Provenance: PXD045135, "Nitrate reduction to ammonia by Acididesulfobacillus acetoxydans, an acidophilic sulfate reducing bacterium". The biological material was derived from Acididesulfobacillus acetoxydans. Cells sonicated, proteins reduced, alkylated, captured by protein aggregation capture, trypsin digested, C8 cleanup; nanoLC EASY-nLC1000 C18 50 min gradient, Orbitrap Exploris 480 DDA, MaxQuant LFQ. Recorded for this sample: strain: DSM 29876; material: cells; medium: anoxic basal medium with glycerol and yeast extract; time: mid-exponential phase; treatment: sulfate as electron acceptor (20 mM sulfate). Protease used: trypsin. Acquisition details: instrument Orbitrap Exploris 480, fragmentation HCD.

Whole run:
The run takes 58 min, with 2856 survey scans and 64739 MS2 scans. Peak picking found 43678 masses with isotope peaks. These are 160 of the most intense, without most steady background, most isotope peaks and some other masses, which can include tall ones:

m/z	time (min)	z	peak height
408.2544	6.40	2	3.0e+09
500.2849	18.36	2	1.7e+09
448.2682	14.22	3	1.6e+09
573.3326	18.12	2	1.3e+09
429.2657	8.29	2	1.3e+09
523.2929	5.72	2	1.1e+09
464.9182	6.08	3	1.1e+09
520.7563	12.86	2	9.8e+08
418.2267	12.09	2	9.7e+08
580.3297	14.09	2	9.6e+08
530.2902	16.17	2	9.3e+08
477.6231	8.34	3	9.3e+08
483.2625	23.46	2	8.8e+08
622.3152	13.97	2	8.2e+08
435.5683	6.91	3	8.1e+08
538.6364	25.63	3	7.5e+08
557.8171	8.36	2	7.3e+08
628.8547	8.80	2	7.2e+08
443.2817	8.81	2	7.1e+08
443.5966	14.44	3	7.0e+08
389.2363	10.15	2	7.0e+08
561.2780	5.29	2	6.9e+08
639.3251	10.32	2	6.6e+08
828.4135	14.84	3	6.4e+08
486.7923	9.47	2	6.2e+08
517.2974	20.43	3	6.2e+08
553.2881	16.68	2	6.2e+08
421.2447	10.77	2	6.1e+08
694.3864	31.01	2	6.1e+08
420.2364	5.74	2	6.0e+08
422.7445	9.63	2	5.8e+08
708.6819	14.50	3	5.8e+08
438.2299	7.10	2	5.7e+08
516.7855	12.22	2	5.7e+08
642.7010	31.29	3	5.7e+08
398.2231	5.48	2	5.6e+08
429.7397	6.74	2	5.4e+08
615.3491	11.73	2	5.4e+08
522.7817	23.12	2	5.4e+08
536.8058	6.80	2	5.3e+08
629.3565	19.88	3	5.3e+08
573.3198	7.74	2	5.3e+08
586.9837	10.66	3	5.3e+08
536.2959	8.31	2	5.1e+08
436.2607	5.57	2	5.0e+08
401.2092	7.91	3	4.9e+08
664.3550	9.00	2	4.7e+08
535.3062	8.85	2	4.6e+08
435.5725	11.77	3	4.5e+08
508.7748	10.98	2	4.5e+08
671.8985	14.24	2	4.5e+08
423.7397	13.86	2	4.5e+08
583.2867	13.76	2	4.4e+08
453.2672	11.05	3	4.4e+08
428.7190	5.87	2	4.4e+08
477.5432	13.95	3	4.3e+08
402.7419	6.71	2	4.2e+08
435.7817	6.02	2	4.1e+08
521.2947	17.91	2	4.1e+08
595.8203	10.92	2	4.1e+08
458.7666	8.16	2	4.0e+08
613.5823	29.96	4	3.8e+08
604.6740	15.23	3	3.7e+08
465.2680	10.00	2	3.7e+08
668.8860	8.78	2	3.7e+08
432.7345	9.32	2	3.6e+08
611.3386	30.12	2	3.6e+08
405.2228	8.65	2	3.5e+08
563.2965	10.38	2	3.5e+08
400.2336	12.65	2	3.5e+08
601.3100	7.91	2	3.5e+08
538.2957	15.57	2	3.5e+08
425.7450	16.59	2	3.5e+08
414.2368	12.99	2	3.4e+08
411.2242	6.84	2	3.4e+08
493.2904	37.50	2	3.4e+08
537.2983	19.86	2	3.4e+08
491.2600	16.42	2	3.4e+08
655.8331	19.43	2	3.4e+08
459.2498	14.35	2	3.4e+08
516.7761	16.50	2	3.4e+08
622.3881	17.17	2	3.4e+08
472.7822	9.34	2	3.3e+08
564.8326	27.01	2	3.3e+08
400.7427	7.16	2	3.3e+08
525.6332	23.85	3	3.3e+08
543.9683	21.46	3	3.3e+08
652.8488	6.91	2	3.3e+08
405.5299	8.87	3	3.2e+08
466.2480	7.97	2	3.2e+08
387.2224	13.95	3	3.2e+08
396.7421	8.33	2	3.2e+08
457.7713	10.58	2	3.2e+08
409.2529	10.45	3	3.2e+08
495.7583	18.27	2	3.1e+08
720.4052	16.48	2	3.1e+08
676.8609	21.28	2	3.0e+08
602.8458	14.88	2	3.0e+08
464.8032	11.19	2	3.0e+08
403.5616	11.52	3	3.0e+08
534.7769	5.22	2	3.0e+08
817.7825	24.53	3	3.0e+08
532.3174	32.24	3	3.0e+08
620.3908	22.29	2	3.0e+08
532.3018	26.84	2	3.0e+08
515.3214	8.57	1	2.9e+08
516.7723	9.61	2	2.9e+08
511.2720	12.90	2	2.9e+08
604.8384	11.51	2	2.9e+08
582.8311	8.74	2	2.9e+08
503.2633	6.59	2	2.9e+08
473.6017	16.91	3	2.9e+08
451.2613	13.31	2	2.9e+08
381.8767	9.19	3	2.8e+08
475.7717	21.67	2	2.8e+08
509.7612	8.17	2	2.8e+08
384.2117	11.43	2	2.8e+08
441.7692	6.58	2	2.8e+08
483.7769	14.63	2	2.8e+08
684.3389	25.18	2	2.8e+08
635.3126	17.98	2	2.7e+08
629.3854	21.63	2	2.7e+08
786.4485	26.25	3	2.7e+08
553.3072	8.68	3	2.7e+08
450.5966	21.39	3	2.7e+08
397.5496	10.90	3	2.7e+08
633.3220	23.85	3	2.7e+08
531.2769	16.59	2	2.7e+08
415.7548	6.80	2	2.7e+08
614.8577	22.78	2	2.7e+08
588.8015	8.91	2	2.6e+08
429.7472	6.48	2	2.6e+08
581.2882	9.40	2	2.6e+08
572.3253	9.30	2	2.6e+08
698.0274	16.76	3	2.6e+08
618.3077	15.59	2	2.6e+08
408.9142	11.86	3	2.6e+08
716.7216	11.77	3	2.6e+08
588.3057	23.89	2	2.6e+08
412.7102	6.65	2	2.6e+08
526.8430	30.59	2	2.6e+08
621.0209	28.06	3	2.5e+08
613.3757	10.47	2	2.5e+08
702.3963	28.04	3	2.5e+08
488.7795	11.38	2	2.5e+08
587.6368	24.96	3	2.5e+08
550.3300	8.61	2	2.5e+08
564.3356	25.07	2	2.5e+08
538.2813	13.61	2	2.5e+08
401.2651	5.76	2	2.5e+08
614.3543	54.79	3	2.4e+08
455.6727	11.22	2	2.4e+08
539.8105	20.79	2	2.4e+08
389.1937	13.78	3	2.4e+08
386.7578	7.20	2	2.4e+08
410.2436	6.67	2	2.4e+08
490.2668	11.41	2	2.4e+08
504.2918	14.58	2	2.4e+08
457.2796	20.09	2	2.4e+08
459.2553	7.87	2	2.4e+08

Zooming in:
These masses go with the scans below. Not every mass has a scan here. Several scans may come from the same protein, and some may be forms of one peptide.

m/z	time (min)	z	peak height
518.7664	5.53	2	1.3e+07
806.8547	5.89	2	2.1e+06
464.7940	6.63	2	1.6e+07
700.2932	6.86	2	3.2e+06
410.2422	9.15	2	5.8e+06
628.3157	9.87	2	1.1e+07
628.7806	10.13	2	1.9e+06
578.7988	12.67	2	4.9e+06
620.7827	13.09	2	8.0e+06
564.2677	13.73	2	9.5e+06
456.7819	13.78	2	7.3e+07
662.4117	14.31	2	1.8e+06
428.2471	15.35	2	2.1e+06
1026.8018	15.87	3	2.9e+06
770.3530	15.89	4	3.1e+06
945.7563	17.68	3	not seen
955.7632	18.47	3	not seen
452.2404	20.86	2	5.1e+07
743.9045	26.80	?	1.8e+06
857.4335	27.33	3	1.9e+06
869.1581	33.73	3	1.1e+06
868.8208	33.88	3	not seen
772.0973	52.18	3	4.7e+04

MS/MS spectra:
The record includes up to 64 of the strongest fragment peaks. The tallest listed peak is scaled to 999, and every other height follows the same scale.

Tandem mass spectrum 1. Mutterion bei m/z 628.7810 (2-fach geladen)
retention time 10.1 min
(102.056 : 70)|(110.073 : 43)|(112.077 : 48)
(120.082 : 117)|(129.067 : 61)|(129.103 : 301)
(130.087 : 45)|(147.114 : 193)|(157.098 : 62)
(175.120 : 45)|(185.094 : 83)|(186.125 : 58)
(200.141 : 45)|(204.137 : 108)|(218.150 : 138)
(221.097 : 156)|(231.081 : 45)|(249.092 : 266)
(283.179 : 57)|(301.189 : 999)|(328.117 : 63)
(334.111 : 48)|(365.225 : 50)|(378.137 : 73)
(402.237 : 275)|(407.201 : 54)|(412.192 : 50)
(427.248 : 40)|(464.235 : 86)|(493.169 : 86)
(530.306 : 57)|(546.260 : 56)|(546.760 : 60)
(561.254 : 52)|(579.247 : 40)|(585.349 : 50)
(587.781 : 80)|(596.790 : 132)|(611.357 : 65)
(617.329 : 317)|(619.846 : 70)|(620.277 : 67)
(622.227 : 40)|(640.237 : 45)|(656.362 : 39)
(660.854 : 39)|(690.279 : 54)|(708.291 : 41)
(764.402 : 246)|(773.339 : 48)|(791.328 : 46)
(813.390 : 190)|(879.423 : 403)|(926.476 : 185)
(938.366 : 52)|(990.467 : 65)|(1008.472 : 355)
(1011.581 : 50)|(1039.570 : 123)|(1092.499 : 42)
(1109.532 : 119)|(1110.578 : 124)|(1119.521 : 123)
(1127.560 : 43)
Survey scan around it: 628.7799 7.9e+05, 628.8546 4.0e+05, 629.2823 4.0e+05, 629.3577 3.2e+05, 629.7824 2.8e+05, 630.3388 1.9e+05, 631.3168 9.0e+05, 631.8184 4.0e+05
Proposed peptides:
* M(ox)TEDFSQTPGK (prob. 99%)
From: Imidazoleglycerol-phosphate dehydratase (hisB, A0A8S0W4G6)
Fragment annotation: y3 = 301.19, y8 = 879.42, y9 = 1008.47, y6 = 617.33, y1-H2O = 129.10, y4 = 402.24, b2 = 249.09, y7 = 764.40, y1 = 147.11, a2 = 221.10, y10 = 1109.53, immonium F = 120.08, y2 = 204.14, b4 = 493.17, b2-CH4SO = 185.09, b3 = 378.14, immonium E = 102.06, p-NH3²⁺ = 620.28, y9-H2O = 990.47, y10-H2O²⁺ isotope = 546.76, y2-H2O = 186.13, y5 = 530.31, y3-H2O = 283.18, y10-H2O²⁺ = 546.26, b8-H2O = 938.37, b7-CH4SO = 791.33, b5 = 640.24, b2-H2O = 231.08, y1-NH3 = 130.09, y10-NH3 = 1092.50, b5-H2O = 622.23

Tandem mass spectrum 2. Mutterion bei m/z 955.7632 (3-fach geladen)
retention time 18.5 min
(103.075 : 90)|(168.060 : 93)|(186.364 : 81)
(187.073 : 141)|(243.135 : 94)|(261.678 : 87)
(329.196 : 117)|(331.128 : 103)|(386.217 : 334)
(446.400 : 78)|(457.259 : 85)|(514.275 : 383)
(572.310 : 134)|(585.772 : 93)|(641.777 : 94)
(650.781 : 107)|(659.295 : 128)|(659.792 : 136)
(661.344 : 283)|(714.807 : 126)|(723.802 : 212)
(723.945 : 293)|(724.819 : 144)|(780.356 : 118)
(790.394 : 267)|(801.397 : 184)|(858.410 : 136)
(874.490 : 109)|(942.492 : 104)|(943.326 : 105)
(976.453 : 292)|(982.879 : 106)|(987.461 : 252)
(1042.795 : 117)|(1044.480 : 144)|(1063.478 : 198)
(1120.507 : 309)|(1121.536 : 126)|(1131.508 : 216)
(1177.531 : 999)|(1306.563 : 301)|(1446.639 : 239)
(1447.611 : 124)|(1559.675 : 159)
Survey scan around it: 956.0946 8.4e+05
Proposed peptides:
* SRLSQNDGEGSGEELEGGSGEEFGAGPGR (prob. 99%)
From: Imidazoleglycerol-phosphate dehydratase (hisB, A0A8S0W4G6)
Fragment annotation: y13 = 1177.53, y6 = 514.28, y4 = 386.22, y12 = 1120.51, y14 = 1306.56, y10 = 976.45, y7 = 661.34, y8 = 790.39, b9 = 987.46, b11 = 1131.51, b14²⁺ = 723.80, y11 = 1063.48, b7 = 801.40, b15 = 1559.68, b10 = 1044.48, int. GE = 187.07, b13²⁺ isotope = 659.79, b8 = 858.41, b5 = 572.31, b13²⁺ = 659.30, b14-H2O²⁺ = 714.81, b15²⁺ = 780.36, y3 = 329.20, b13-NH3²⁺ = 650.78, int. GEGS = 331.13, int. EL = 243.14, y5 = 457.26

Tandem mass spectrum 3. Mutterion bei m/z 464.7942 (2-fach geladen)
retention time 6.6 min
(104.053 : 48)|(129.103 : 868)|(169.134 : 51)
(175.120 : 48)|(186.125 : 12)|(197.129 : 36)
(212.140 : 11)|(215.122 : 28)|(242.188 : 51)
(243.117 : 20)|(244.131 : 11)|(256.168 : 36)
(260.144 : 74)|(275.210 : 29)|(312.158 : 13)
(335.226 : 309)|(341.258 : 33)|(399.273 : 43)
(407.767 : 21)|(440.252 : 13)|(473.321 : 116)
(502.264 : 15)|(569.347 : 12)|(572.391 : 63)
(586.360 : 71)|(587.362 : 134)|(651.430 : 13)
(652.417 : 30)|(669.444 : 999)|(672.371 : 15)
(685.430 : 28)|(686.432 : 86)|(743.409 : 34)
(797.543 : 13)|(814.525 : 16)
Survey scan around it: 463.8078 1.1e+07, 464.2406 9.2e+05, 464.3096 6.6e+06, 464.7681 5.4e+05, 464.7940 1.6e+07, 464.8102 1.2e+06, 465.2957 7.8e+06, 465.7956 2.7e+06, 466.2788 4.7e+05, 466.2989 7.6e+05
Proposed peptides:
* MKPVGLKR (prob. 99%)
From: Amino acid/polyamine transporter I (DEACI_1035, A0A8S0WEU2)
Fragment annotation: y6 = 669.44, y6²⁺ = 335.23, y4 = 473.32, b2 = 260.14, y5 = 572.39, int. LK = 242.19, int. PV-CO = 169.13, y1 = 175.12, immonium M = 104.05, y7²⁺ = 399.27, int. PV = 197.13, y6-NH3 = 652.42, b2-NH3 = 243.12, y7 = 797.54

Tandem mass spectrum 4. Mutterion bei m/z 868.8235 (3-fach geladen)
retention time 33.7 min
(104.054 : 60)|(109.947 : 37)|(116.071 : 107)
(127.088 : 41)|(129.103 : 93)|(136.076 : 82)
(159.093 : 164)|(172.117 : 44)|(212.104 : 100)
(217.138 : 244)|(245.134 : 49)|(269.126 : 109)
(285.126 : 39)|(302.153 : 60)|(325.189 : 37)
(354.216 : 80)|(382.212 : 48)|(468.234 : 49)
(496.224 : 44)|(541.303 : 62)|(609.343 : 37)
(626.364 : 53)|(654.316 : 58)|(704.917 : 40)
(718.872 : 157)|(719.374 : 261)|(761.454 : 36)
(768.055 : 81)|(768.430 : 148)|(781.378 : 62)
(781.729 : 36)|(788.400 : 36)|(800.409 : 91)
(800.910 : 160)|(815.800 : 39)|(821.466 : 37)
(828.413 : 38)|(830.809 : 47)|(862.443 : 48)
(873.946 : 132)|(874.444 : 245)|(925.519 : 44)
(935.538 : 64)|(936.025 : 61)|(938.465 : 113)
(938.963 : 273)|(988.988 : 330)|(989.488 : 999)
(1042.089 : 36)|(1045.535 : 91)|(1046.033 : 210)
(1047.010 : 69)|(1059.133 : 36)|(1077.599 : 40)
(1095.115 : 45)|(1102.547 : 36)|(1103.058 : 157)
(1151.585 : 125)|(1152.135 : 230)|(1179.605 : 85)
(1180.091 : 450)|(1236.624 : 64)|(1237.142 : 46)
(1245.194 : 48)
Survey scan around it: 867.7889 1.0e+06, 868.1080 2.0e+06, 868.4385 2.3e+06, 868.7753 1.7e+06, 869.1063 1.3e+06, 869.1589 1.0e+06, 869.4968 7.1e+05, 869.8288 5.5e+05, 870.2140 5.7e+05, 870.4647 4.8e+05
Proposed peptides:
* SGIIRPTAEKLEILKPQELADWP (prob. 90%)
From: RmlC-like jelly roll fold (DEACI_1333, A0A8S0XBB3)
Fragment annotation: b21²⁺ = 1152.14, immonium W = 159.09, y1 = 116.07, y10-NH3 = 1179.61, b7-H2O²⁺ = 354.22, y2 = 302.15, b22²⁺ = 1245.19, b9 = 925.52, b13²⁺ = 704.92, b19²⁺ = 1059.13, b14²⁺ = 761.45

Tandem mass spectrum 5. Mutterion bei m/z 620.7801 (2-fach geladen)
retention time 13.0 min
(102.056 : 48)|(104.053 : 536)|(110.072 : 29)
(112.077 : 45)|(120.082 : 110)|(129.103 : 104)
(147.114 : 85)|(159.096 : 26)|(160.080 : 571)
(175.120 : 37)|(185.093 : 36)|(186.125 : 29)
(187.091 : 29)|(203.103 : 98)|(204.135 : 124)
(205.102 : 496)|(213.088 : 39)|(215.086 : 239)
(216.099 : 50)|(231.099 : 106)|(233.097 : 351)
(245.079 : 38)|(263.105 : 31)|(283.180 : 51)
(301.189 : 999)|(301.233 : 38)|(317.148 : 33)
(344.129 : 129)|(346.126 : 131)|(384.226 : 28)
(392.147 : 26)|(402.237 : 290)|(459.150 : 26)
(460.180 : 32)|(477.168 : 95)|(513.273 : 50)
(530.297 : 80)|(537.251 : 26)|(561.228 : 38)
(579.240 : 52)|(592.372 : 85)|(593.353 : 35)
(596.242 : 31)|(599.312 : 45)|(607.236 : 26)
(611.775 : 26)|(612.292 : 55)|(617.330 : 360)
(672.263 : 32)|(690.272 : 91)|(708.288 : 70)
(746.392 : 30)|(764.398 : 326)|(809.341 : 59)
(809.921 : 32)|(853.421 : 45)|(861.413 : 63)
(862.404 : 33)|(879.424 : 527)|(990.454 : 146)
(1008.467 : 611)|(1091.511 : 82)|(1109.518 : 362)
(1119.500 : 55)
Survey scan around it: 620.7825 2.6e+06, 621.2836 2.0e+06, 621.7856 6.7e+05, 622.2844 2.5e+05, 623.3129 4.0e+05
Compared with scan 1, this peptide measures about 16.00 Da lighter. The peaks in common include scan 1's y3, y4, y5, y6, y7, y8, y9 and y10. Moved by the same mass: scan 1's b2 to 233.10, b4 to 477.17.
Proposed peptides:
* MTEDFSQTPGK (prob. 99%)
From: Imidazoleglycerol-phosphate dehydratase (hisB, A0A8S0W4G6)
Fragment annotation: y3 = 301.19, y9 = 1008.47, immonium M = 104.05, y8 = 879.42, a2 = 205.10, y10 = 1109.52, y6 = 617.33, b2 = 233.10, y7 = 764.40, y4 = 402.24, b2-H2O = 215.09, y9-H2O = 990.45, int. TED = 346.13, b3-H2O = 344.13, y2 = 204.14, immonium F = 120.08, int. TE = 231.10, y1-H2O = 129.10, int. TE-CO = 203.10, b4 = 477.17, y1 = 147.11, y10-H2O = 1091.51, y5 = 530.30, y8-H2O = 861.41, y3-H2O = 283.18, int. SQ = 216.10, y5-NH3 = 513.27, immonium E = 102.06, int. TE-H2O = 213.09, int. ED = 245.08, y8-NH3 = 862.40, int. SQT = 317.15, int. DF = 263.11, y7-H2O = 746.39, y2-H2O = 186.13, y4-H2O = 384.23, int. EDF = 392.15, p-H2O²⁺ = 611.78

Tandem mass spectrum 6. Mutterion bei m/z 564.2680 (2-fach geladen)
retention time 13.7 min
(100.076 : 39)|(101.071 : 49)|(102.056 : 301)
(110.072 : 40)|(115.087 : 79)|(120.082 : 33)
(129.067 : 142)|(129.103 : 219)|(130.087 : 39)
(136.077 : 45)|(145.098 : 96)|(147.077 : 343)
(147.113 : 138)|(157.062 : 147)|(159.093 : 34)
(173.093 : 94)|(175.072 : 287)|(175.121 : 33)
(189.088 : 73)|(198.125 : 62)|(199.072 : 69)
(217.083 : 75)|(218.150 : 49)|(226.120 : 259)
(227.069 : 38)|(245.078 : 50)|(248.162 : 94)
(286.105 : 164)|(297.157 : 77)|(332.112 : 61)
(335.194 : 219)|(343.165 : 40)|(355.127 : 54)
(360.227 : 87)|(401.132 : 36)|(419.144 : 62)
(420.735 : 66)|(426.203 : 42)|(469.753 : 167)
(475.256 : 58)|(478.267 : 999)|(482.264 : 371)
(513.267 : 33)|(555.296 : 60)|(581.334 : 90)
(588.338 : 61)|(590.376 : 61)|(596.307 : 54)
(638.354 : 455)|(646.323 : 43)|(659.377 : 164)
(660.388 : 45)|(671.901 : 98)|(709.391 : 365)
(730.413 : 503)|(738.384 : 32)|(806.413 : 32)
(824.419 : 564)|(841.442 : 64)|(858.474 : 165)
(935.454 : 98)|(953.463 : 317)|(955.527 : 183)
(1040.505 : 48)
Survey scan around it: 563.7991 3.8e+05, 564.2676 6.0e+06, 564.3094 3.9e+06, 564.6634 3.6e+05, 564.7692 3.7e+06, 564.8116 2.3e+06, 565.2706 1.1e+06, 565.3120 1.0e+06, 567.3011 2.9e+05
Proposed peptides:
* SSEDAGVFSTK (prob. 99%)
From: Imidazoleglycerol-phosphate dehydratase (hisB, A0A8S0W4G6)
Fragment annotation: y8 = 824.42, y6 = 638.35, y4 = 482.26, y7 = 709.39, a2 = 147.08, y9 = 953.46, immonium E = 102.06, b2 = 175.07, y1-H2O = 129.10, y3 = 335.19, b3-H2O = 286.11, b2-H2O = 157.06, int. AG = 129.07, y1 = 147.11, y9-H2O = 935.45, y2 = 248.16, y5 = 581.33, int. SE = 217.08, int. ST = 189.09, int. SE-H2O = 199.07, b4 = 419.14, int. SED = 332.11, int. ED = 245.08, int. AG-CO = 101.07, int. DAGV = 343.17, y1-NH3 = 130.09, int. ED-H2O = 227.07, b4-H2O = 401.13, immonium F = 120.08, y8-H2O = 806.41
Further peaks fit a co-eluting peptide: ATPQAALDAAAK (2+, m/z 564.31): b2 = 173.09, y2 = 218.15, y4 = 360.23, y5 = 475.26, y6 = 588.34, y7 = 659.38, y8 = 730.41, y9 = 858.47, y10 = 955.53

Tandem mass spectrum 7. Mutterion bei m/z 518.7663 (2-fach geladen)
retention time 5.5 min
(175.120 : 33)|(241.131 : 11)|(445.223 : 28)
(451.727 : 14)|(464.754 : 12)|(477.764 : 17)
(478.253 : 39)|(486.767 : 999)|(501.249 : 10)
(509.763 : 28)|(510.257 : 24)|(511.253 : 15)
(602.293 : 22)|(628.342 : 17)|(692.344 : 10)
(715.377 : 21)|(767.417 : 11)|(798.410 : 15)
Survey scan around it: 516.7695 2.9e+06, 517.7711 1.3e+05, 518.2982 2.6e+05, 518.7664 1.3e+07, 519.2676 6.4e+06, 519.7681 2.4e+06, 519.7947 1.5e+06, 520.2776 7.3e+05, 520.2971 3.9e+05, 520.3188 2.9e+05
Proposed peptides:
* STRQELM(ox)R (prob. 90%)
From: Winged helix-turn-helix DNA-binding domain protein (DEACI_2114, A0A8S0XDA1)
Fragment annotation: p-CH4SO²⁺ = 486.77, y1 = 175.12, p-H2O²⁺ = 509.76, p-NH3²⁺ = 510.26, b5 = 602.29, b6 = 715.38, y5-CH4SO = 628.34, b7-CH4SO = 798.41, y5 = 692.34

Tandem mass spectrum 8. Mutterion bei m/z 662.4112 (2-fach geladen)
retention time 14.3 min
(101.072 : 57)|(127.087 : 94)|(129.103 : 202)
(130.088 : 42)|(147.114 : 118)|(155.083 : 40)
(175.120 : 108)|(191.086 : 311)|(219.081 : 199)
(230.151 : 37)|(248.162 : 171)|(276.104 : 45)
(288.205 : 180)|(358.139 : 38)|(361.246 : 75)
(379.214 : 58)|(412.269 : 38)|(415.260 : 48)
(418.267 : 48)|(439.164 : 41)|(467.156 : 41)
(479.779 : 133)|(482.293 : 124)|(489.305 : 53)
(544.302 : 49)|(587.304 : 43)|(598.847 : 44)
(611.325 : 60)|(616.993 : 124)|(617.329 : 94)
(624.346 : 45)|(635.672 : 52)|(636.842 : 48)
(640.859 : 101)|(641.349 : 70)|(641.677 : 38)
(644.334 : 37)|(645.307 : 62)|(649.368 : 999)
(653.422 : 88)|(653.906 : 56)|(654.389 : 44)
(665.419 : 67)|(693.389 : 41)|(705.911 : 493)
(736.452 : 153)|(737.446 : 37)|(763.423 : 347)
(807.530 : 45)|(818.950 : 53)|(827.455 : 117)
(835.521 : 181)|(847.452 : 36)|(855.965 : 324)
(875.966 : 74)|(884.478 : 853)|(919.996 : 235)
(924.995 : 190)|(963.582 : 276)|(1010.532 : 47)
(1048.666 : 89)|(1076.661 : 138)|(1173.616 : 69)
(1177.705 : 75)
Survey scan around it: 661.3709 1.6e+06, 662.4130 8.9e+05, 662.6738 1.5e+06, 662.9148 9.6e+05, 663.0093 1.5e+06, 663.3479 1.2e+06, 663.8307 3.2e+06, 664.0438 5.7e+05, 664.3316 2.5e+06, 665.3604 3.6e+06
Proposed peptides:
* IAARGPVAVQLTK (prob. 99%)
From: short-chain-enoyl-CoA hydratase (DEACI_2589, A0A8S0W3R2)
Fragment annotation: b10 = 963.58, y1-H2O = 129.10, b9 = 835.52, y2 = 248.16, b8 = 736.45, b11 = 1076.66, b10²⁺ = 482.29, y1 = 147.11, a11 = 1048.67, y3 = 361.25, b12 = 1177.71, b7 = 665.42, immonium Q = 101.07, p-NH3²⁺ = 653.91, y4 = 489.31, b9²⁺ = 418.27, a9 = 807.53, y1-NH3 = 130.09, b4 = 412.27, y2-H2O = 230.15

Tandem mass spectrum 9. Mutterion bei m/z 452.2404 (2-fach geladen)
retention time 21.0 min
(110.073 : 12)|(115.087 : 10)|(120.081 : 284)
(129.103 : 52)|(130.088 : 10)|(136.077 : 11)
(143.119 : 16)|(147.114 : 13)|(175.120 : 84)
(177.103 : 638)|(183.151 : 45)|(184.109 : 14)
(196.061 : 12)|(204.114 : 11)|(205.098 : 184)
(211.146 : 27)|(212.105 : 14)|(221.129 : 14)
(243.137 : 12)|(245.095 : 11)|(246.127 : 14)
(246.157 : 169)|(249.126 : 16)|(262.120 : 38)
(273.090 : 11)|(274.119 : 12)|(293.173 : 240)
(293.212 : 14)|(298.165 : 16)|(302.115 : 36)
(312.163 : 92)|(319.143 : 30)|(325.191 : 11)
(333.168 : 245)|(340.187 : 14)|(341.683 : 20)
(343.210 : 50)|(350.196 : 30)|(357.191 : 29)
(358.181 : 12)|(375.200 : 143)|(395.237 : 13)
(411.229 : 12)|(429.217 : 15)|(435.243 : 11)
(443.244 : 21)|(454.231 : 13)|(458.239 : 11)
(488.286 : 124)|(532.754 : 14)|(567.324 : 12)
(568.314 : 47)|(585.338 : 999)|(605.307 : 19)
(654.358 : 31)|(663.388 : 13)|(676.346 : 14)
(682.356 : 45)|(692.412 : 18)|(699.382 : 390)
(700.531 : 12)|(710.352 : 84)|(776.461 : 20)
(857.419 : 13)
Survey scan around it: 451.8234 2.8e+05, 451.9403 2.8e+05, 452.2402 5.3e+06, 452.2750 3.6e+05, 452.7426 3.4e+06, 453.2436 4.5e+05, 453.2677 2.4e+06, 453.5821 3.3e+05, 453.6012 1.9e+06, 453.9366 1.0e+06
Proposed peptides:
* GFNPLEAR (prob. 99%)
From: short-chain-enoyl-CoA hydratase (DEACI_2589, A0A8S0W3R2)
Fragment annotation: y5 = 585.34, a2 = 177.10, y6 = 699.38, immonium F = 120.08, y5²⁺ = 293.17, b2 = 205.10, y2 = 246.16, y3 = 375.20, y4 = 488.29, y1 = 175.12, y5-NH3 = 568.31, y6-NH3 = 682.36, int. PL-CO = 183.15, int. FN = 262.12, b3-NH3 = 302.12, y6²⁺ = 350.20, b3 = 319.14, y3-H2O = 357.19, int. PL = 211.15, y6-NH3²⁺ = 341.68, int. NP = 212.11, int. NP-CO = 184.11, int. PLE = 340.19, int. NPLE = 454.23, y5-H2O = 567.32, int. LE = 243.14, int. PLEA = 411.23, int. NPL = 325.19

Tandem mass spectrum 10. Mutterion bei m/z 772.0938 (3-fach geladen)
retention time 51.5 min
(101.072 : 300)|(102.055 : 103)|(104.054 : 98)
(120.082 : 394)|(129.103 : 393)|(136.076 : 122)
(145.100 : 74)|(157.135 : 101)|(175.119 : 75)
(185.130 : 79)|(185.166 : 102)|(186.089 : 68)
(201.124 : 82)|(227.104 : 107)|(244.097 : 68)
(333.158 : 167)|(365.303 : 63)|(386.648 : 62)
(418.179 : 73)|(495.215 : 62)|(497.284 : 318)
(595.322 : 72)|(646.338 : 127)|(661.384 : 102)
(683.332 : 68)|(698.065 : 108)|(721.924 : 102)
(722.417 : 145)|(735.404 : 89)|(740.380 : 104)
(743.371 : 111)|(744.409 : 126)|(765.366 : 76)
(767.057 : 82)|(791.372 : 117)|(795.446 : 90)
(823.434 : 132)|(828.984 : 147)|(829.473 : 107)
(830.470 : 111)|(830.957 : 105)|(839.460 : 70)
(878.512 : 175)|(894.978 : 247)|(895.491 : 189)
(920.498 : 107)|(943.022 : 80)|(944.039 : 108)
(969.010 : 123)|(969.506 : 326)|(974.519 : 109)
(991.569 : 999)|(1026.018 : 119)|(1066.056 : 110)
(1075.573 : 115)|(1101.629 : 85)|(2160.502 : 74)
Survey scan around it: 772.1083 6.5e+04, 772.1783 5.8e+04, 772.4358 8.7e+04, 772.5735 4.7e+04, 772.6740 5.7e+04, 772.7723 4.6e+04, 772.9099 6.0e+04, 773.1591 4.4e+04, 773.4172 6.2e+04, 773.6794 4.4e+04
Proposed peptides:
* FGQPEVTLGLLAGFGGTQRLPR (prob. 90%)
From: short-chain-enoyl-CoA hydratase (DEACI_2589, A0A8S0W3R2)
Fragment annotation: y19²⁺ = 991.57, immonium F = 120.08, immonium Q = 101.07, y17²⁺ = 878.51, b3 = 333.16, y16²⁺ = 828.98, immonium E = 102.06, y19³⁺ = 661.38, y14²⁺ = 721.92, y18²⁺ = 943.02, y1 = 175.12

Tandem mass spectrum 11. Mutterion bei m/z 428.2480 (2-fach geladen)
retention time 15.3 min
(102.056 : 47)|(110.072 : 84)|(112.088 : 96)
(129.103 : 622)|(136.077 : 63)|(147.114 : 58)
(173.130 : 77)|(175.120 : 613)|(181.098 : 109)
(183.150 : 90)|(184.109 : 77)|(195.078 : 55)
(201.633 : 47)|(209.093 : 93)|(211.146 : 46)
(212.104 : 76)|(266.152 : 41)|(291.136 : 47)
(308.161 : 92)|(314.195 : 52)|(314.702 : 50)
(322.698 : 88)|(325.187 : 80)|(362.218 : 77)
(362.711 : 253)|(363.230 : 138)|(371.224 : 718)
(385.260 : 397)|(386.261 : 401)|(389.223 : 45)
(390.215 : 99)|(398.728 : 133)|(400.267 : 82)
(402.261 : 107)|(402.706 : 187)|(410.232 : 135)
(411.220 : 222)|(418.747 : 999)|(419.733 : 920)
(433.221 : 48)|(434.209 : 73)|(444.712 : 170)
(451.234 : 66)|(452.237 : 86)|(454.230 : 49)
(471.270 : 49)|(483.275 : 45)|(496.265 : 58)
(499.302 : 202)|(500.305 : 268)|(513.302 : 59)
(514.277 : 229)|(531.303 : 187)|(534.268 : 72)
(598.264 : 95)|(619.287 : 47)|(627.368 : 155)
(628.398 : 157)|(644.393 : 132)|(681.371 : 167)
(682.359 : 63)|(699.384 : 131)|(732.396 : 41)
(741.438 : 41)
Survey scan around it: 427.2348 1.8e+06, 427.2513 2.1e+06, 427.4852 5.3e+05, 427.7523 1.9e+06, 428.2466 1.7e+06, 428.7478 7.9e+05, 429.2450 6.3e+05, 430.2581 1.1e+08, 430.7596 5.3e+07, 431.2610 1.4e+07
Proposed peptides:
* NPLEARR (prob. 95%)
From: short-chain-enoyl-CoA hydratase (DEACI_2589, A0A8S0W3R2)
Fragment annotation: p-NH3²⁺ = 419.73, y6²⁺ = 371.22, y1 = 175.12, y6-NH3²⁺ = 362.71, y4-NH3 = 514.28, y4 = 531.30, b6 = 681.37, y5-NH3 = 627.37, y5 = 644.39, y3 = 402.26, immonium R-NH3 = 112.09, b3-NH3 = 308.16, int. PL-CO = 183.15, y5²⁺ = 322.70, b3 = 325.19, y6-H2O²⁺ = 362.22, a2 = 184.11, b2 = 212.10, y4-H2O = 513.30, b2-NH3 = 195.08, y2-NH3 = 314.20, b4 = 454.23, immonium E = 102.06, int. PL = 211.15, y4²⁺ = 266.15, y6 = 741.44

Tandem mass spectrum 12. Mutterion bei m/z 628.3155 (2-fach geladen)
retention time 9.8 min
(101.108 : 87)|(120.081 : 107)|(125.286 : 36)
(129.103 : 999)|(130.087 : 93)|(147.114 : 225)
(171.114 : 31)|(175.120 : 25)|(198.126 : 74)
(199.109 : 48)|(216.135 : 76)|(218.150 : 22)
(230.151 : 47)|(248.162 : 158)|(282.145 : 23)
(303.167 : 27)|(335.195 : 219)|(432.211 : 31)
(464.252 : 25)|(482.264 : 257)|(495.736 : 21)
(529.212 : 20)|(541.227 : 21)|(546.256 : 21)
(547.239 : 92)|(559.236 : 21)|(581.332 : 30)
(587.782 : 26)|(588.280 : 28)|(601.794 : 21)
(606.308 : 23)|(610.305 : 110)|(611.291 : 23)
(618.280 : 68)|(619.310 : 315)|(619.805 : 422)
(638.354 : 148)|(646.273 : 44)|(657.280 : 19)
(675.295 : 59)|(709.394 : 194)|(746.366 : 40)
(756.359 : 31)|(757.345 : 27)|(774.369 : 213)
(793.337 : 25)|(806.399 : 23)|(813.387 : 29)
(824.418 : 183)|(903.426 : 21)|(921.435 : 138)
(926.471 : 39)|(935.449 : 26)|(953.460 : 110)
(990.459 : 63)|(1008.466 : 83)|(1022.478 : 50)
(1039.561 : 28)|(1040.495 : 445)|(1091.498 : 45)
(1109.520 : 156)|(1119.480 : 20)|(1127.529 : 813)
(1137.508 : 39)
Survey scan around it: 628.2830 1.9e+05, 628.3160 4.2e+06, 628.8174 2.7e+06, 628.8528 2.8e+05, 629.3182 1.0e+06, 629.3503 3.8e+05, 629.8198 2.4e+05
Relative to scan 6, the neutral mass is about 128.10 Da heavier. Shared peaks include that scan's y2, y3, y4, y5, y6, y7, y8 and y9. Moved by the same mass: that scan's b2 to 303.17 (b3 here), b4 to 547.24 (b5 here).
Proposed peptides:
* KSSEDAGVFSTK (prob. 99%)
From: Imidazoleglycerol-phosphate dehydratase (hisB, A0A8S0W4G6)
Fragment annotation: y1-H2O = 129.10, y11 = 1127.53, y10 = 1040.50, p-NH3²⁺ = 619.81, p-H2O²⁺ = 619.31, y4 = 482.26, y1 = 147.11, y3 = 335.20, b8 = 774.37, y7 = 709.39, y8 = 824.42, y2 = 248.16, b11 = 1109.52, y6 = 638.35, b9 = 921.44, y9 = 953.46, immonium F = 120.08, y1-NH3 = 130.09, b5 = 547.24, a1 = 101.11, b10 = 1008.47, b2 = 216.14, b2-H2O = 198.13, b6 = 618.28, b10-H2O = 990.46, b7 = 675.30, y10-H2O = 1022.48, b2-NH3 = 199.11, y2-H2O = 230.15, b11-H2O = 1091.50, b4 = 432.21, b8-H2O = 756.36, y5 = 581.33, b3 = 303.17, b8-NH3 = 757.35, y9-H2O = 935.45, y4-H2O = 464.25, b10-H2O²⁺ = 495.74, b11-H2O²⁺ = 546.26, b9-H2O = 903.43

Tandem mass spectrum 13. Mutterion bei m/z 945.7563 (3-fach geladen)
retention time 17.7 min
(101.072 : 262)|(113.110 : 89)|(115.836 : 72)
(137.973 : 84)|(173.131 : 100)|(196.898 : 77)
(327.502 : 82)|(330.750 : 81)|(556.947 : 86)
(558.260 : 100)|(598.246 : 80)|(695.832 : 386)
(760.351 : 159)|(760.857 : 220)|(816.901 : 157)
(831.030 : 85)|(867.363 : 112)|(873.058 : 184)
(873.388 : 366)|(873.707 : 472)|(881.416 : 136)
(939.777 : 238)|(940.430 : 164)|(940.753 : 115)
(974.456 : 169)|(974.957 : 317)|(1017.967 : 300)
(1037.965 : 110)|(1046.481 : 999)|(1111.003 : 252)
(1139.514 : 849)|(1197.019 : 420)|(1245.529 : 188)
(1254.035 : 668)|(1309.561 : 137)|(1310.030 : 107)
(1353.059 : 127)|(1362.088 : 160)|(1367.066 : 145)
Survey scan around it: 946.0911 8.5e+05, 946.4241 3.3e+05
Proposed peptides:
* LSQNDGEGSGEELEGGSGEEFGAGPGRGR (prob. 90%)
From: Imidazoleglycerol-phosphate dehydratase (hisB, A0A8S0W4G6)
Fragment annotation: y22²⁺ = 1046.48, y24²⁺ = 1139.51, y26²⁺ = 1254.04, y25²⁺ = 1197.02, y15²⁺ = 695.83, y20²⁺ isotope = 974.96, y21²⁺ = 1017.97, immonium Q = 101.07, y23²⁺ = 1111.00, y16²⁺ isotope = 760.86, y26-NH3²⁺ = 1245.53, y20²⁺ = 974.46, y16²⁺ = 760.35, y17²⁺ = 816.90, y27-NH3²⁺ = 1309.56, y18²⁺ = 881.42, y28-NH3²⁺ = 1353.06, y22-NH3²⁺ = 1037.97, a2 = 173.13, b5 = 558.26, b6-NH3 = 598.25

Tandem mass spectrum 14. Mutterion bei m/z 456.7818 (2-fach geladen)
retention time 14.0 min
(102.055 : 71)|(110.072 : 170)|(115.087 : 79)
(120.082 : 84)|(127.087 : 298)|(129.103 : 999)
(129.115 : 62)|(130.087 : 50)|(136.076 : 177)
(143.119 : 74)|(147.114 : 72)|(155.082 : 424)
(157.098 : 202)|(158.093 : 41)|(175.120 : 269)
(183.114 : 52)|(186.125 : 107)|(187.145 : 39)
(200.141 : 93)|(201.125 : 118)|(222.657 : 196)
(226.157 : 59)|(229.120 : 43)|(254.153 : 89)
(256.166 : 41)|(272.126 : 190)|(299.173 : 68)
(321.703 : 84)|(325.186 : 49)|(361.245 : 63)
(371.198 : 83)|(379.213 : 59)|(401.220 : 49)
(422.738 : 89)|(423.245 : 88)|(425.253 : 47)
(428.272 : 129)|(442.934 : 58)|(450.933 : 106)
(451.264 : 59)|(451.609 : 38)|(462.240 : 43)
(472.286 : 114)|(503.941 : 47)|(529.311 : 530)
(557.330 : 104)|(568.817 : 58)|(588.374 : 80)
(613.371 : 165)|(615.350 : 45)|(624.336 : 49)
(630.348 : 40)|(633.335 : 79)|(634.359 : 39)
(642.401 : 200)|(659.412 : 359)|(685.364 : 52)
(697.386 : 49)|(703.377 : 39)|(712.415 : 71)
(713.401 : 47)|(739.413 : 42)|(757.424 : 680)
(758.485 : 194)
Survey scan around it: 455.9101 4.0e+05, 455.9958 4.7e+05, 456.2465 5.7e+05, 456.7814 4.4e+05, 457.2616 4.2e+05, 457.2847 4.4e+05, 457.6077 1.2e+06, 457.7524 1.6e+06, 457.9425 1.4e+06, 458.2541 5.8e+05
Relative to scan 8, the neutral mass is about 411.26 Da lighter. Shared peaks include that scan's y1 and y3. Moved by the same mass: that scan's b7 to 254.15 (b3 here), b8 to 325.19 (b4 here).
Proposed peptides:
* GPVAVQLTK (prob. 99%)
From: short-chain-enoyl-CoA hydratase (DEACI_2589, A0A8S0W3R2)
Fragment annotation: y1-H2O = 129.10, b2 = 155.08, y6 = 659.41, a2 = 127.09, y7 = 758.49, y8²⁺ = 428.27, y4-NH3 = 472.29, b3 = 254.15, y5 = 588.37, y1 = 147.11, int. AVQ = 299.17, y3 = 361.25, a3 = 226.16, y1-NH3 = 130.09, b4 = 325.19

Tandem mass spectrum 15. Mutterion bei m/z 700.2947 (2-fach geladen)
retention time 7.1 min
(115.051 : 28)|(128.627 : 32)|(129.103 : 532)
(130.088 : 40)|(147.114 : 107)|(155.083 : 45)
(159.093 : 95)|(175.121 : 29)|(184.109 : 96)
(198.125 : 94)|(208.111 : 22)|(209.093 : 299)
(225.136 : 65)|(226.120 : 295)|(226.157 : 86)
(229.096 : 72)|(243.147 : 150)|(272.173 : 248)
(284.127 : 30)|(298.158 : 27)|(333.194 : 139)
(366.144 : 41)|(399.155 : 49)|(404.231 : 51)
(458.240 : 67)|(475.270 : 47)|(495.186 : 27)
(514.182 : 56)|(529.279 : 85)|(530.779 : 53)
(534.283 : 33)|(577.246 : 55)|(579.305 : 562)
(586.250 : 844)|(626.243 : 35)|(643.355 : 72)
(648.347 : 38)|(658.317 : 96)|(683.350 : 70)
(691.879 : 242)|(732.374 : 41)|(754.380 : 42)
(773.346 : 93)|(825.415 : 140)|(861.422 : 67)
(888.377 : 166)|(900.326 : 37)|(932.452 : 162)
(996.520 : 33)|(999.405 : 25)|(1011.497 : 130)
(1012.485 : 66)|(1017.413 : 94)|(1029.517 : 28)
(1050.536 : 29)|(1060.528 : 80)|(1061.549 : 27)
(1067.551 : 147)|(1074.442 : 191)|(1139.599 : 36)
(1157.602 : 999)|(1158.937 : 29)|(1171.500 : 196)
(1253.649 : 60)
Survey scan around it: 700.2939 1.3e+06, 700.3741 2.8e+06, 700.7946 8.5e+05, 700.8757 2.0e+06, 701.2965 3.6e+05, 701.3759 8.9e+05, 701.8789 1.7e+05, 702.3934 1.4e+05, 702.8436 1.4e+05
Proposed peptides:
* GGNPGEDDEAGEPR (prob. 99%)
From: Imidazoleglycerol-phosphate dehydratase (hisB, A0A8S0W4G6)
Fragment annotation: y11²⁺ = 586.25, y2 = 272.17, y11 = 1171.50, y10 = 1074.44, y8 = 888.38, y6 = 658.32, y9 = 1017.41, y7 = 773.35, y5 = 529.28, b3 = 229.10, y4 = 458.24, int. PGEDD = 514.18, y11-H2O²⁺ = 577.25, int. PGED = 399.16, b5-NH3 = 366.14, int. PGE = 284.13, y1 = 175.12, b2 = 115.05, b6-NH3 = 495.19, y9-H2O = 999.41
Further peaks fit a co-eluting peptide: NKPKAEQEAAWK (2+, m/z 700.37): y1 = 147.11, b2 = 243.15, y2 = 333.19, y3 = 404.23, y4 = 475.27, y6 = 732.37, y7 = 861.42, y8 = 932.45, b9 = 996.52, b10 = 1067.55, y10 = 1157.60

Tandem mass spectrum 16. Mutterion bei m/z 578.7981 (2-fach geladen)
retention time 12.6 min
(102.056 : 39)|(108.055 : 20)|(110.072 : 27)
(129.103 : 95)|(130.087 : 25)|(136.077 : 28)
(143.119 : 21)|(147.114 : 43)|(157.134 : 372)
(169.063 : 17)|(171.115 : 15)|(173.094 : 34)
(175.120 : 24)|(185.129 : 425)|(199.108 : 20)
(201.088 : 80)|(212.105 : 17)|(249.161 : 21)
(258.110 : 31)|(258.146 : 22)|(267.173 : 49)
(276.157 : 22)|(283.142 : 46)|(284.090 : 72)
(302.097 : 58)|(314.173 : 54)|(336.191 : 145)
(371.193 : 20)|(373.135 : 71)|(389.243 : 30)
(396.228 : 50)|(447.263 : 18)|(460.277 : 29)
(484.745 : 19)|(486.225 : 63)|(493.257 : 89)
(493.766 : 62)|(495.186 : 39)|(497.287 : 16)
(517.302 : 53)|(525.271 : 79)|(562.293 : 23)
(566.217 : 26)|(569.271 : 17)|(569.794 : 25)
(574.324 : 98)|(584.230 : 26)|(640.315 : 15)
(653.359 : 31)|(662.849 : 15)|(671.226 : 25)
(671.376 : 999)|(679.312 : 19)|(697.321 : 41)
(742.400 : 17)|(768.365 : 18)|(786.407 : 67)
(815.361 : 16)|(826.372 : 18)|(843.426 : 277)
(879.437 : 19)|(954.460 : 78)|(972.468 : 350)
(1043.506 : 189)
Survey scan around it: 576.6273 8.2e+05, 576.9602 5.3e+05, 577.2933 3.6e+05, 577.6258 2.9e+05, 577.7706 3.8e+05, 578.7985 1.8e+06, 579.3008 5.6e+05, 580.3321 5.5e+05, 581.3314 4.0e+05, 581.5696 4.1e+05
Proposed peptides:
* LAEGDPGGALEK (prob. 99%)
From: Imidazoleglycerol-phosphate dehydratase (hisB, A0A8S0W4G6)
Fragment annotation: y7 = 671.38, b2 = 185.13, a2 = 157.13, y10 = 972.47, y9 = 843.43, y11 = 1043.51, y7²⁺ = 336.19, y6 = 574.32, y1-H2O = 129.10, int. AE = 201.09, int. PGGALE = 525.27, y10-H2O = 954.46, int. AEGD = 373.14, y8 = 786.41, b5 = 486.23, b3 = 314.17, y5 = 517.30, int. PGGAL = 396.23, int. PGGA = 283.14, y1 = 147.11, b8 = 697.32, immonium E = 102.06, int. AE-CO = 173.09, y7-H2O = 653.36, int. AEG = 258.11, y3 = 389.24, y4 = 460.28, p-H2O²⁺ = 569.79, y1-NH3 = 130.09, y2-H2O = 258.15, y2 = 276.16, b4 = 371.19, b8-H2O = 679.31, b9 = 768.37, int. PGG = 212.11

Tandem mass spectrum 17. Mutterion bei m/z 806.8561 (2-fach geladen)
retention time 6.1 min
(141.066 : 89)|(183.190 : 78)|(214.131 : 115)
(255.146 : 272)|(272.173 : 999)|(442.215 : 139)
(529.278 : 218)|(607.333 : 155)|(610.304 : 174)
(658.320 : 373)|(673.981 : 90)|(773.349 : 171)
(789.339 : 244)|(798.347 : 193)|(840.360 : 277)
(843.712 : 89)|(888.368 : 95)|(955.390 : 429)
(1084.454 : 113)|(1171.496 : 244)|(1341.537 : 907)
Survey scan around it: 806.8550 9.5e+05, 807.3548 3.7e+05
Against scan 15, the neutral mass is about 213.12 Da heavier. Recurring here: that scan's y2, y5, y6, y7, y8 and y11. Shifted by that mass: that scan's b3 to 442.22 (b5 here).
Proposed peptides:
* GRGGNPGEDDEAGEPR (prob. 90%)
From: Imidazoleglycerol-phosphate dehydratase (hisB, A0A8S0W4G6)
Fragment annotation: y2 = 272.17, b14 = 1341.54, b10 = 955.39, y6 = 658.32, b9 = 840.36, y2-NH3 = 255.15, y11 = 1171.50, y5 = 529.28, p-NH3²⁺ = 798.35, y7 = 773.35, b5 = 442.22, b2 = 214.13, b11 = 1084.45, y8 = 888.37

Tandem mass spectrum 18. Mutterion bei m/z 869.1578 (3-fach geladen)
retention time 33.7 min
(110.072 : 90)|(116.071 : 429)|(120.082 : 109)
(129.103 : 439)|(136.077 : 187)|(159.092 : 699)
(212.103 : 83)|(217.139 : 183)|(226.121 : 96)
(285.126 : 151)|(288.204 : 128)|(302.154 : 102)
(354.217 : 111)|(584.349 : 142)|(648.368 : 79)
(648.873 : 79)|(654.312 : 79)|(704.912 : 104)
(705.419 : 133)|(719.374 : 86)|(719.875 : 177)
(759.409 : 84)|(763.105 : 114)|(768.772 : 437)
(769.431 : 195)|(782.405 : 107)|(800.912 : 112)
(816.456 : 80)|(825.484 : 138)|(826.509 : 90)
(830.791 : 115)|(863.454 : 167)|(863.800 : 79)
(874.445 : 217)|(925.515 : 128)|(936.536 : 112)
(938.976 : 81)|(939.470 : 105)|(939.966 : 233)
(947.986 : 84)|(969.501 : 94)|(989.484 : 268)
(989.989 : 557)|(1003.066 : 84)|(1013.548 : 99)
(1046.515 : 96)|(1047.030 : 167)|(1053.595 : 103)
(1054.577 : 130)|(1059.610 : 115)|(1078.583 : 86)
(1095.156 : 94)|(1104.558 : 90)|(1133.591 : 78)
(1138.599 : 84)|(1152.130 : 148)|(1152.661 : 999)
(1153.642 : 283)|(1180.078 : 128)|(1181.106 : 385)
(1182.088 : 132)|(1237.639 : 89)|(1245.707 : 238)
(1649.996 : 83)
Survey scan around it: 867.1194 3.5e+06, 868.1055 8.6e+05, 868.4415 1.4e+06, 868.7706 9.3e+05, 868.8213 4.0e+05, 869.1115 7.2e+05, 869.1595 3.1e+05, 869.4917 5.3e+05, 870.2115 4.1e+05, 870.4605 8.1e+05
Compared with scan 4, this peptide measures about 1.00 Da heavier. The peaks in common include that scan's b9, b13²⁺, y1 and y2. Moved by the same mass, divided by the ion's charge: scan 4's b19²⁺ to 1059.61, b21²⁺ to 1152.66, b22²⁺ to 1245.71.
Proposed peptides:
* SGIIRPTAEKLEILKPQ(deam)ELADWP (prob. 65%)
* SGIIRPTAEKLEILKPQELADWP isolated at M+1 (prob. 10%)
Deamidation and a 13C precursor both add about 1 Da.
From: RmlC-like jelly roll fold (DEACI_1333, A0A8S0XBB3), if the peptide is right
Fragment annotation, taking the likeliest candidate: b21²⁺ = 1152.66, immonium W = 159.09, y1 = 116.07, b22²⁺ = 1245.71, p-NH3³⁺ = 863.45, b13²⁺ isotope = 705.42, b9 = 925.52, b19²⁺ = 1059.61, b7-H2O²⁺ = 354.22, b13²⁺ = 704.91, b10 = 1053.60, y2 = 302.15, b18²⁺ = 1003.07, b15 = 1650.00, b12²⁺ isotope = 648.87, b12²⁺ = 648.37

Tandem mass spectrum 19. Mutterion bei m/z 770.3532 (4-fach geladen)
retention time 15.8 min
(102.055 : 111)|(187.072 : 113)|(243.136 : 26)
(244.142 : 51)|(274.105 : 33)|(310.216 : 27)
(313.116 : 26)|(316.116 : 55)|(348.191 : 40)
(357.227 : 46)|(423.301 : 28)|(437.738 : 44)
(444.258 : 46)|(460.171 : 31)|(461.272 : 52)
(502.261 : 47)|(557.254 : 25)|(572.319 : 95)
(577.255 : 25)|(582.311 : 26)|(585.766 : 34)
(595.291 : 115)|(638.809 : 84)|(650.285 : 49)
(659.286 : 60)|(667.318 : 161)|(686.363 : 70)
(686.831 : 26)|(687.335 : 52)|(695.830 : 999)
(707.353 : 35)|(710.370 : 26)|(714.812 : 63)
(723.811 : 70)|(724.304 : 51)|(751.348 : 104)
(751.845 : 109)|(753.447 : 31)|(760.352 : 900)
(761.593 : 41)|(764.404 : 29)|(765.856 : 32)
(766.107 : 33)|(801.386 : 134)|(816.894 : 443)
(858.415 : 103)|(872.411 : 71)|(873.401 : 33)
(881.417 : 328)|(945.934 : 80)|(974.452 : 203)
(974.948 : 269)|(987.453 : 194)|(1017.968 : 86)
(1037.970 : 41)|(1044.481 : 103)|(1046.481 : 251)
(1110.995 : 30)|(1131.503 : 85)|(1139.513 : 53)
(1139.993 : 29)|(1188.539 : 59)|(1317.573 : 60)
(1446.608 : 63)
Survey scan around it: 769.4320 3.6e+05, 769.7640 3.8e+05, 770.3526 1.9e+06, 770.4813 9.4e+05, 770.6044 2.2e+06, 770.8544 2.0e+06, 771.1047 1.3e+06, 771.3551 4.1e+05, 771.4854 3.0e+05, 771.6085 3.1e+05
Relative to scan 2, this peptide measures about 213.12 Da heavier. Recurring here: scan 2's b5, b7, b8, b9, b10, b11, b13²⁺ and b14²⁺.
Proposed peptides:
* SRLSQNDGEGSGEELEGGSGEEFGAGPGRGR (prob. 99%)
From: Imidazoleglycerol-phosphate dehydratase (hisB, A0A8S0W4G6)
Fragment annotation: y15²⁺ = 695.83, y16²⁺ = 760.35, y17²⁺ = 816.89, y18²⁺ = 881.42, y20²⁺ isotope = 974.95, y22²⁺ = 1046.48, y20²⁺ = 974.45, b9 = 987.45, y14²⁺ = 667.32, b7 = 801.39, y12²⁺ = 595.29, int. GE = 187.07, immonium E = 102.06, y16-NH3²⁺ = 751.85, y16-H2O²⁺ = 751.35, b10 = 1044.48, b8 = 858.42, b5 = 572.32, y21²⁺ = 1017.97, b11 = 1131.50, y13²⁺ = 638.81, y19²⁺ = 945.93, y18-H2O²⁺ = 872.41, b6 = 686.36, b14²⁺ = 723.81, b14-H2O²⁺ = 714.81, b14 = 1446.61, b13 = 1317.57, b13²⁺ = 659.29, b12 = 1188.54, int. GEE = 316.12, y24²⁺ = 1139.51, b2 = 244.14, b13-H2O²⁺ = 650.29, y10²⁺ = 502.26, b4 = 444.26, b3 = 357.23, y9²⁺ = 437.74, y22-NH3²⁺ = 1037.97, b12-H2O²⁺ = 585.77, p-NH3⁴⁺ = 766.11, int. EGS = 274.11, p-H2O⁴⁺ = 765.86, y23²⁺ = 1111.00, y15-H2O²⁺ = 686.83, y6-NH3 = 582.31, y8-NH3 = 710.37, y8³⁺ = 243.14, b11-H2O²⁺ = 557.25

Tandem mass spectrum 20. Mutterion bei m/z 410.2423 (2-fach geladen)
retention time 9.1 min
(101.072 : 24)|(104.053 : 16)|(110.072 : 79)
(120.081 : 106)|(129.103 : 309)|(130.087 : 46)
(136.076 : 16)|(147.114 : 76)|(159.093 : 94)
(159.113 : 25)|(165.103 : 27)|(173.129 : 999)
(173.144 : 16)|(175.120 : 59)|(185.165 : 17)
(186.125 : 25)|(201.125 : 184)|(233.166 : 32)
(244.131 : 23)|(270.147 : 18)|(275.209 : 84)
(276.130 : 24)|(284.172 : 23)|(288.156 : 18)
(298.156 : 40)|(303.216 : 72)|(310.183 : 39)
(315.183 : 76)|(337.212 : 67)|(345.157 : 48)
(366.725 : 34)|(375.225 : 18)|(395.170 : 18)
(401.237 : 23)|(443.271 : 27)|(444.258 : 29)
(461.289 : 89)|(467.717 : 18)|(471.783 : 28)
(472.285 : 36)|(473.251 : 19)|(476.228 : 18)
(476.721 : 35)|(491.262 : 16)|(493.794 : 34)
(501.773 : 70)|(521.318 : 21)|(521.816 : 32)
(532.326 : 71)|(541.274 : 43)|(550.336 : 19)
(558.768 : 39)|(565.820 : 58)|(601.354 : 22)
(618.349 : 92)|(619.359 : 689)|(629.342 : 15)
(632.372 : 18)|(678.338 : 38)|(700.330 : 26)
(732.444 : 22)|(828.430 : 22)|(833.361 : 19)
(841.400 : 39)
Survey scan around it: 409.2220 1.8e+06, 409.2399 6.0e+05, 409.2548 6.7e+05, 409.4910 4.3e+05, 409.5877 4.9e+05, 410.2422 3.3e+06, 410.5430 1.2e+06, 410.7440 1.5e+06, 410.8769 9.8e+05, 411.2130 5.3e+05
Proposed peptides:
* SLSAWKK (prob. 99%)
From: RmlC-like jelly roll fold (DEACI_1333, A0A8S0XBB3)
Fragment annotation: a2 = 173.13, y5 = 619.36, y1-H2O = 129.10, b2 = 201.13, immonium W = 159.09, y3 = 461.29, y2 = 275.21, int. WK = 315.18, y1 = 147.11, y4 = 532.33, int. SAW = 345.16, y1-NH3 = 130.09, y5²⁺ = 310.18, y6²⁺ = 366.73, y3-NH3 = 444.26, p-H2O²⁺ = 401.24, y6 = 732.44, y5-H2O = 601.35, int. SAWK = 473.25, b3-H2O = 270.15, b3 = 288.16

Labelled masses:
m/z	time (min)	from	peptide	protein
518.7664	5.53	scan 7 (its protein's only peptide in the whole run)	STRQELM(ox)R	Winged helix-turn-helix DNA-binding domain protein (A0A8S0XDA1) (rests on one peptide)
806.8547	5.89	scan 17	GRGGNPGEDDEAGEPR	hisB
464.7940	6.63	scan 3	MKPVGLKR	Amino acid/polyamine transporter I (A0A8S0WEU2)
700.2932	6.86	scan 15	GGNPGEDDEAGEPR	hisB
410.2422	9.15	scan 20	SLSAWKK	RmlC-like jelly roll fold (A0A8S0XBB3)
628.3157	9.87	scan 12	KSSEDAGVFSTK	hisB
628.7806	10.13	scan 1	M(ox)TEDFSQTPGK	hisB
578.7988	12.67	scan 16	LAEGDPGGALEK	hisB
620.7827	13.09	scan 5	MTEDFSQTPGK	hisB
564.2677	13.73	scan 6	SSEDAGVFSTK	hisB
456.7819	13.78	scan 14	GPVAVQLTK	short-chain-enoyl-CoA hydratase (A0A8S0W3R2)
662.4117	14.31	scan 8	IAARGPVAVQLTK	short-chain-enoyl-CoA hydratase (A0A8S0W3R2)
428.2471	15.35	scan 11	NPLEARR	short-chain-enoyl-CoA hydratase (A0A8S0W3R2)
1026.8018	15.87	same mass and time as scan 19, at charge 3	SRLSQNDGEGSGEELEGGSGEEFGAGPGRGR	hisB
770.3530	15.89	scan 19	SRLSQNDGEGSGEELEGGSGEEFGAGPGRGR	hisB
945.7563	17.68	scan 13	LSQNDGEGSGEELEGGSGEEFGAGPGRGR	hisB
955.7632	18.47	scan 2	SRLSQNDGEGSGEELEGGSGEEFGAGPGR	hisB
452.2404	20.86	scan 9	GFNPLEAR	short-chain-enoyl-CoA hydratase (A0A8S0W3R2)
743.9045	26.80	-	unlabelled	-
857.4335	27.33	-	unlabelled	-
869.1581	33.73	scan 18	SGIIRPTAEKLEILKPQ(deam)ELADWP (uncertain)	RmlC-like jelly roll fold (A0A8S0XBB3), if the peptide is right
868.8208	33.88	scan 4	SGIIRPTAEKLEILKPQELADWP	RmlC-like jelly roll fold (A0A8S0XBB3)
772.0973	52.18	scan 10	FGQPEVTLGLLAGFGGTQRLPR	short-chain-enoyl-CoA hydratase (A0A8S0W3R2)

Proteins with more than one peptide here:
- Scans 1, 2, 5, 6, 12, 13, 15, 16, 17 and 19: 9 peptides of Imidazoleglycerol-phosphate dehydratase (hisB, A0A8S0W4G6). These scans cover residues 18-40, 76-120 and 304-315 of its 318 residues.
- Scans 4 and 20: 2 peptides of RmlC-like jelly roll fold (DEACI_1333, A0A8S0XBB3). These scans cover residues 195-224 of its 224 residues. Scan 18 may belong here too.
- Scans 8, 9, 10, 11 and 14: 5 peptides of short-chain-enoyl-CoA hydratase (DEACI_2589, A0A8S0W3R2). These scans cover residues 74-82, 131-152 and 200-212 of its 261 residues.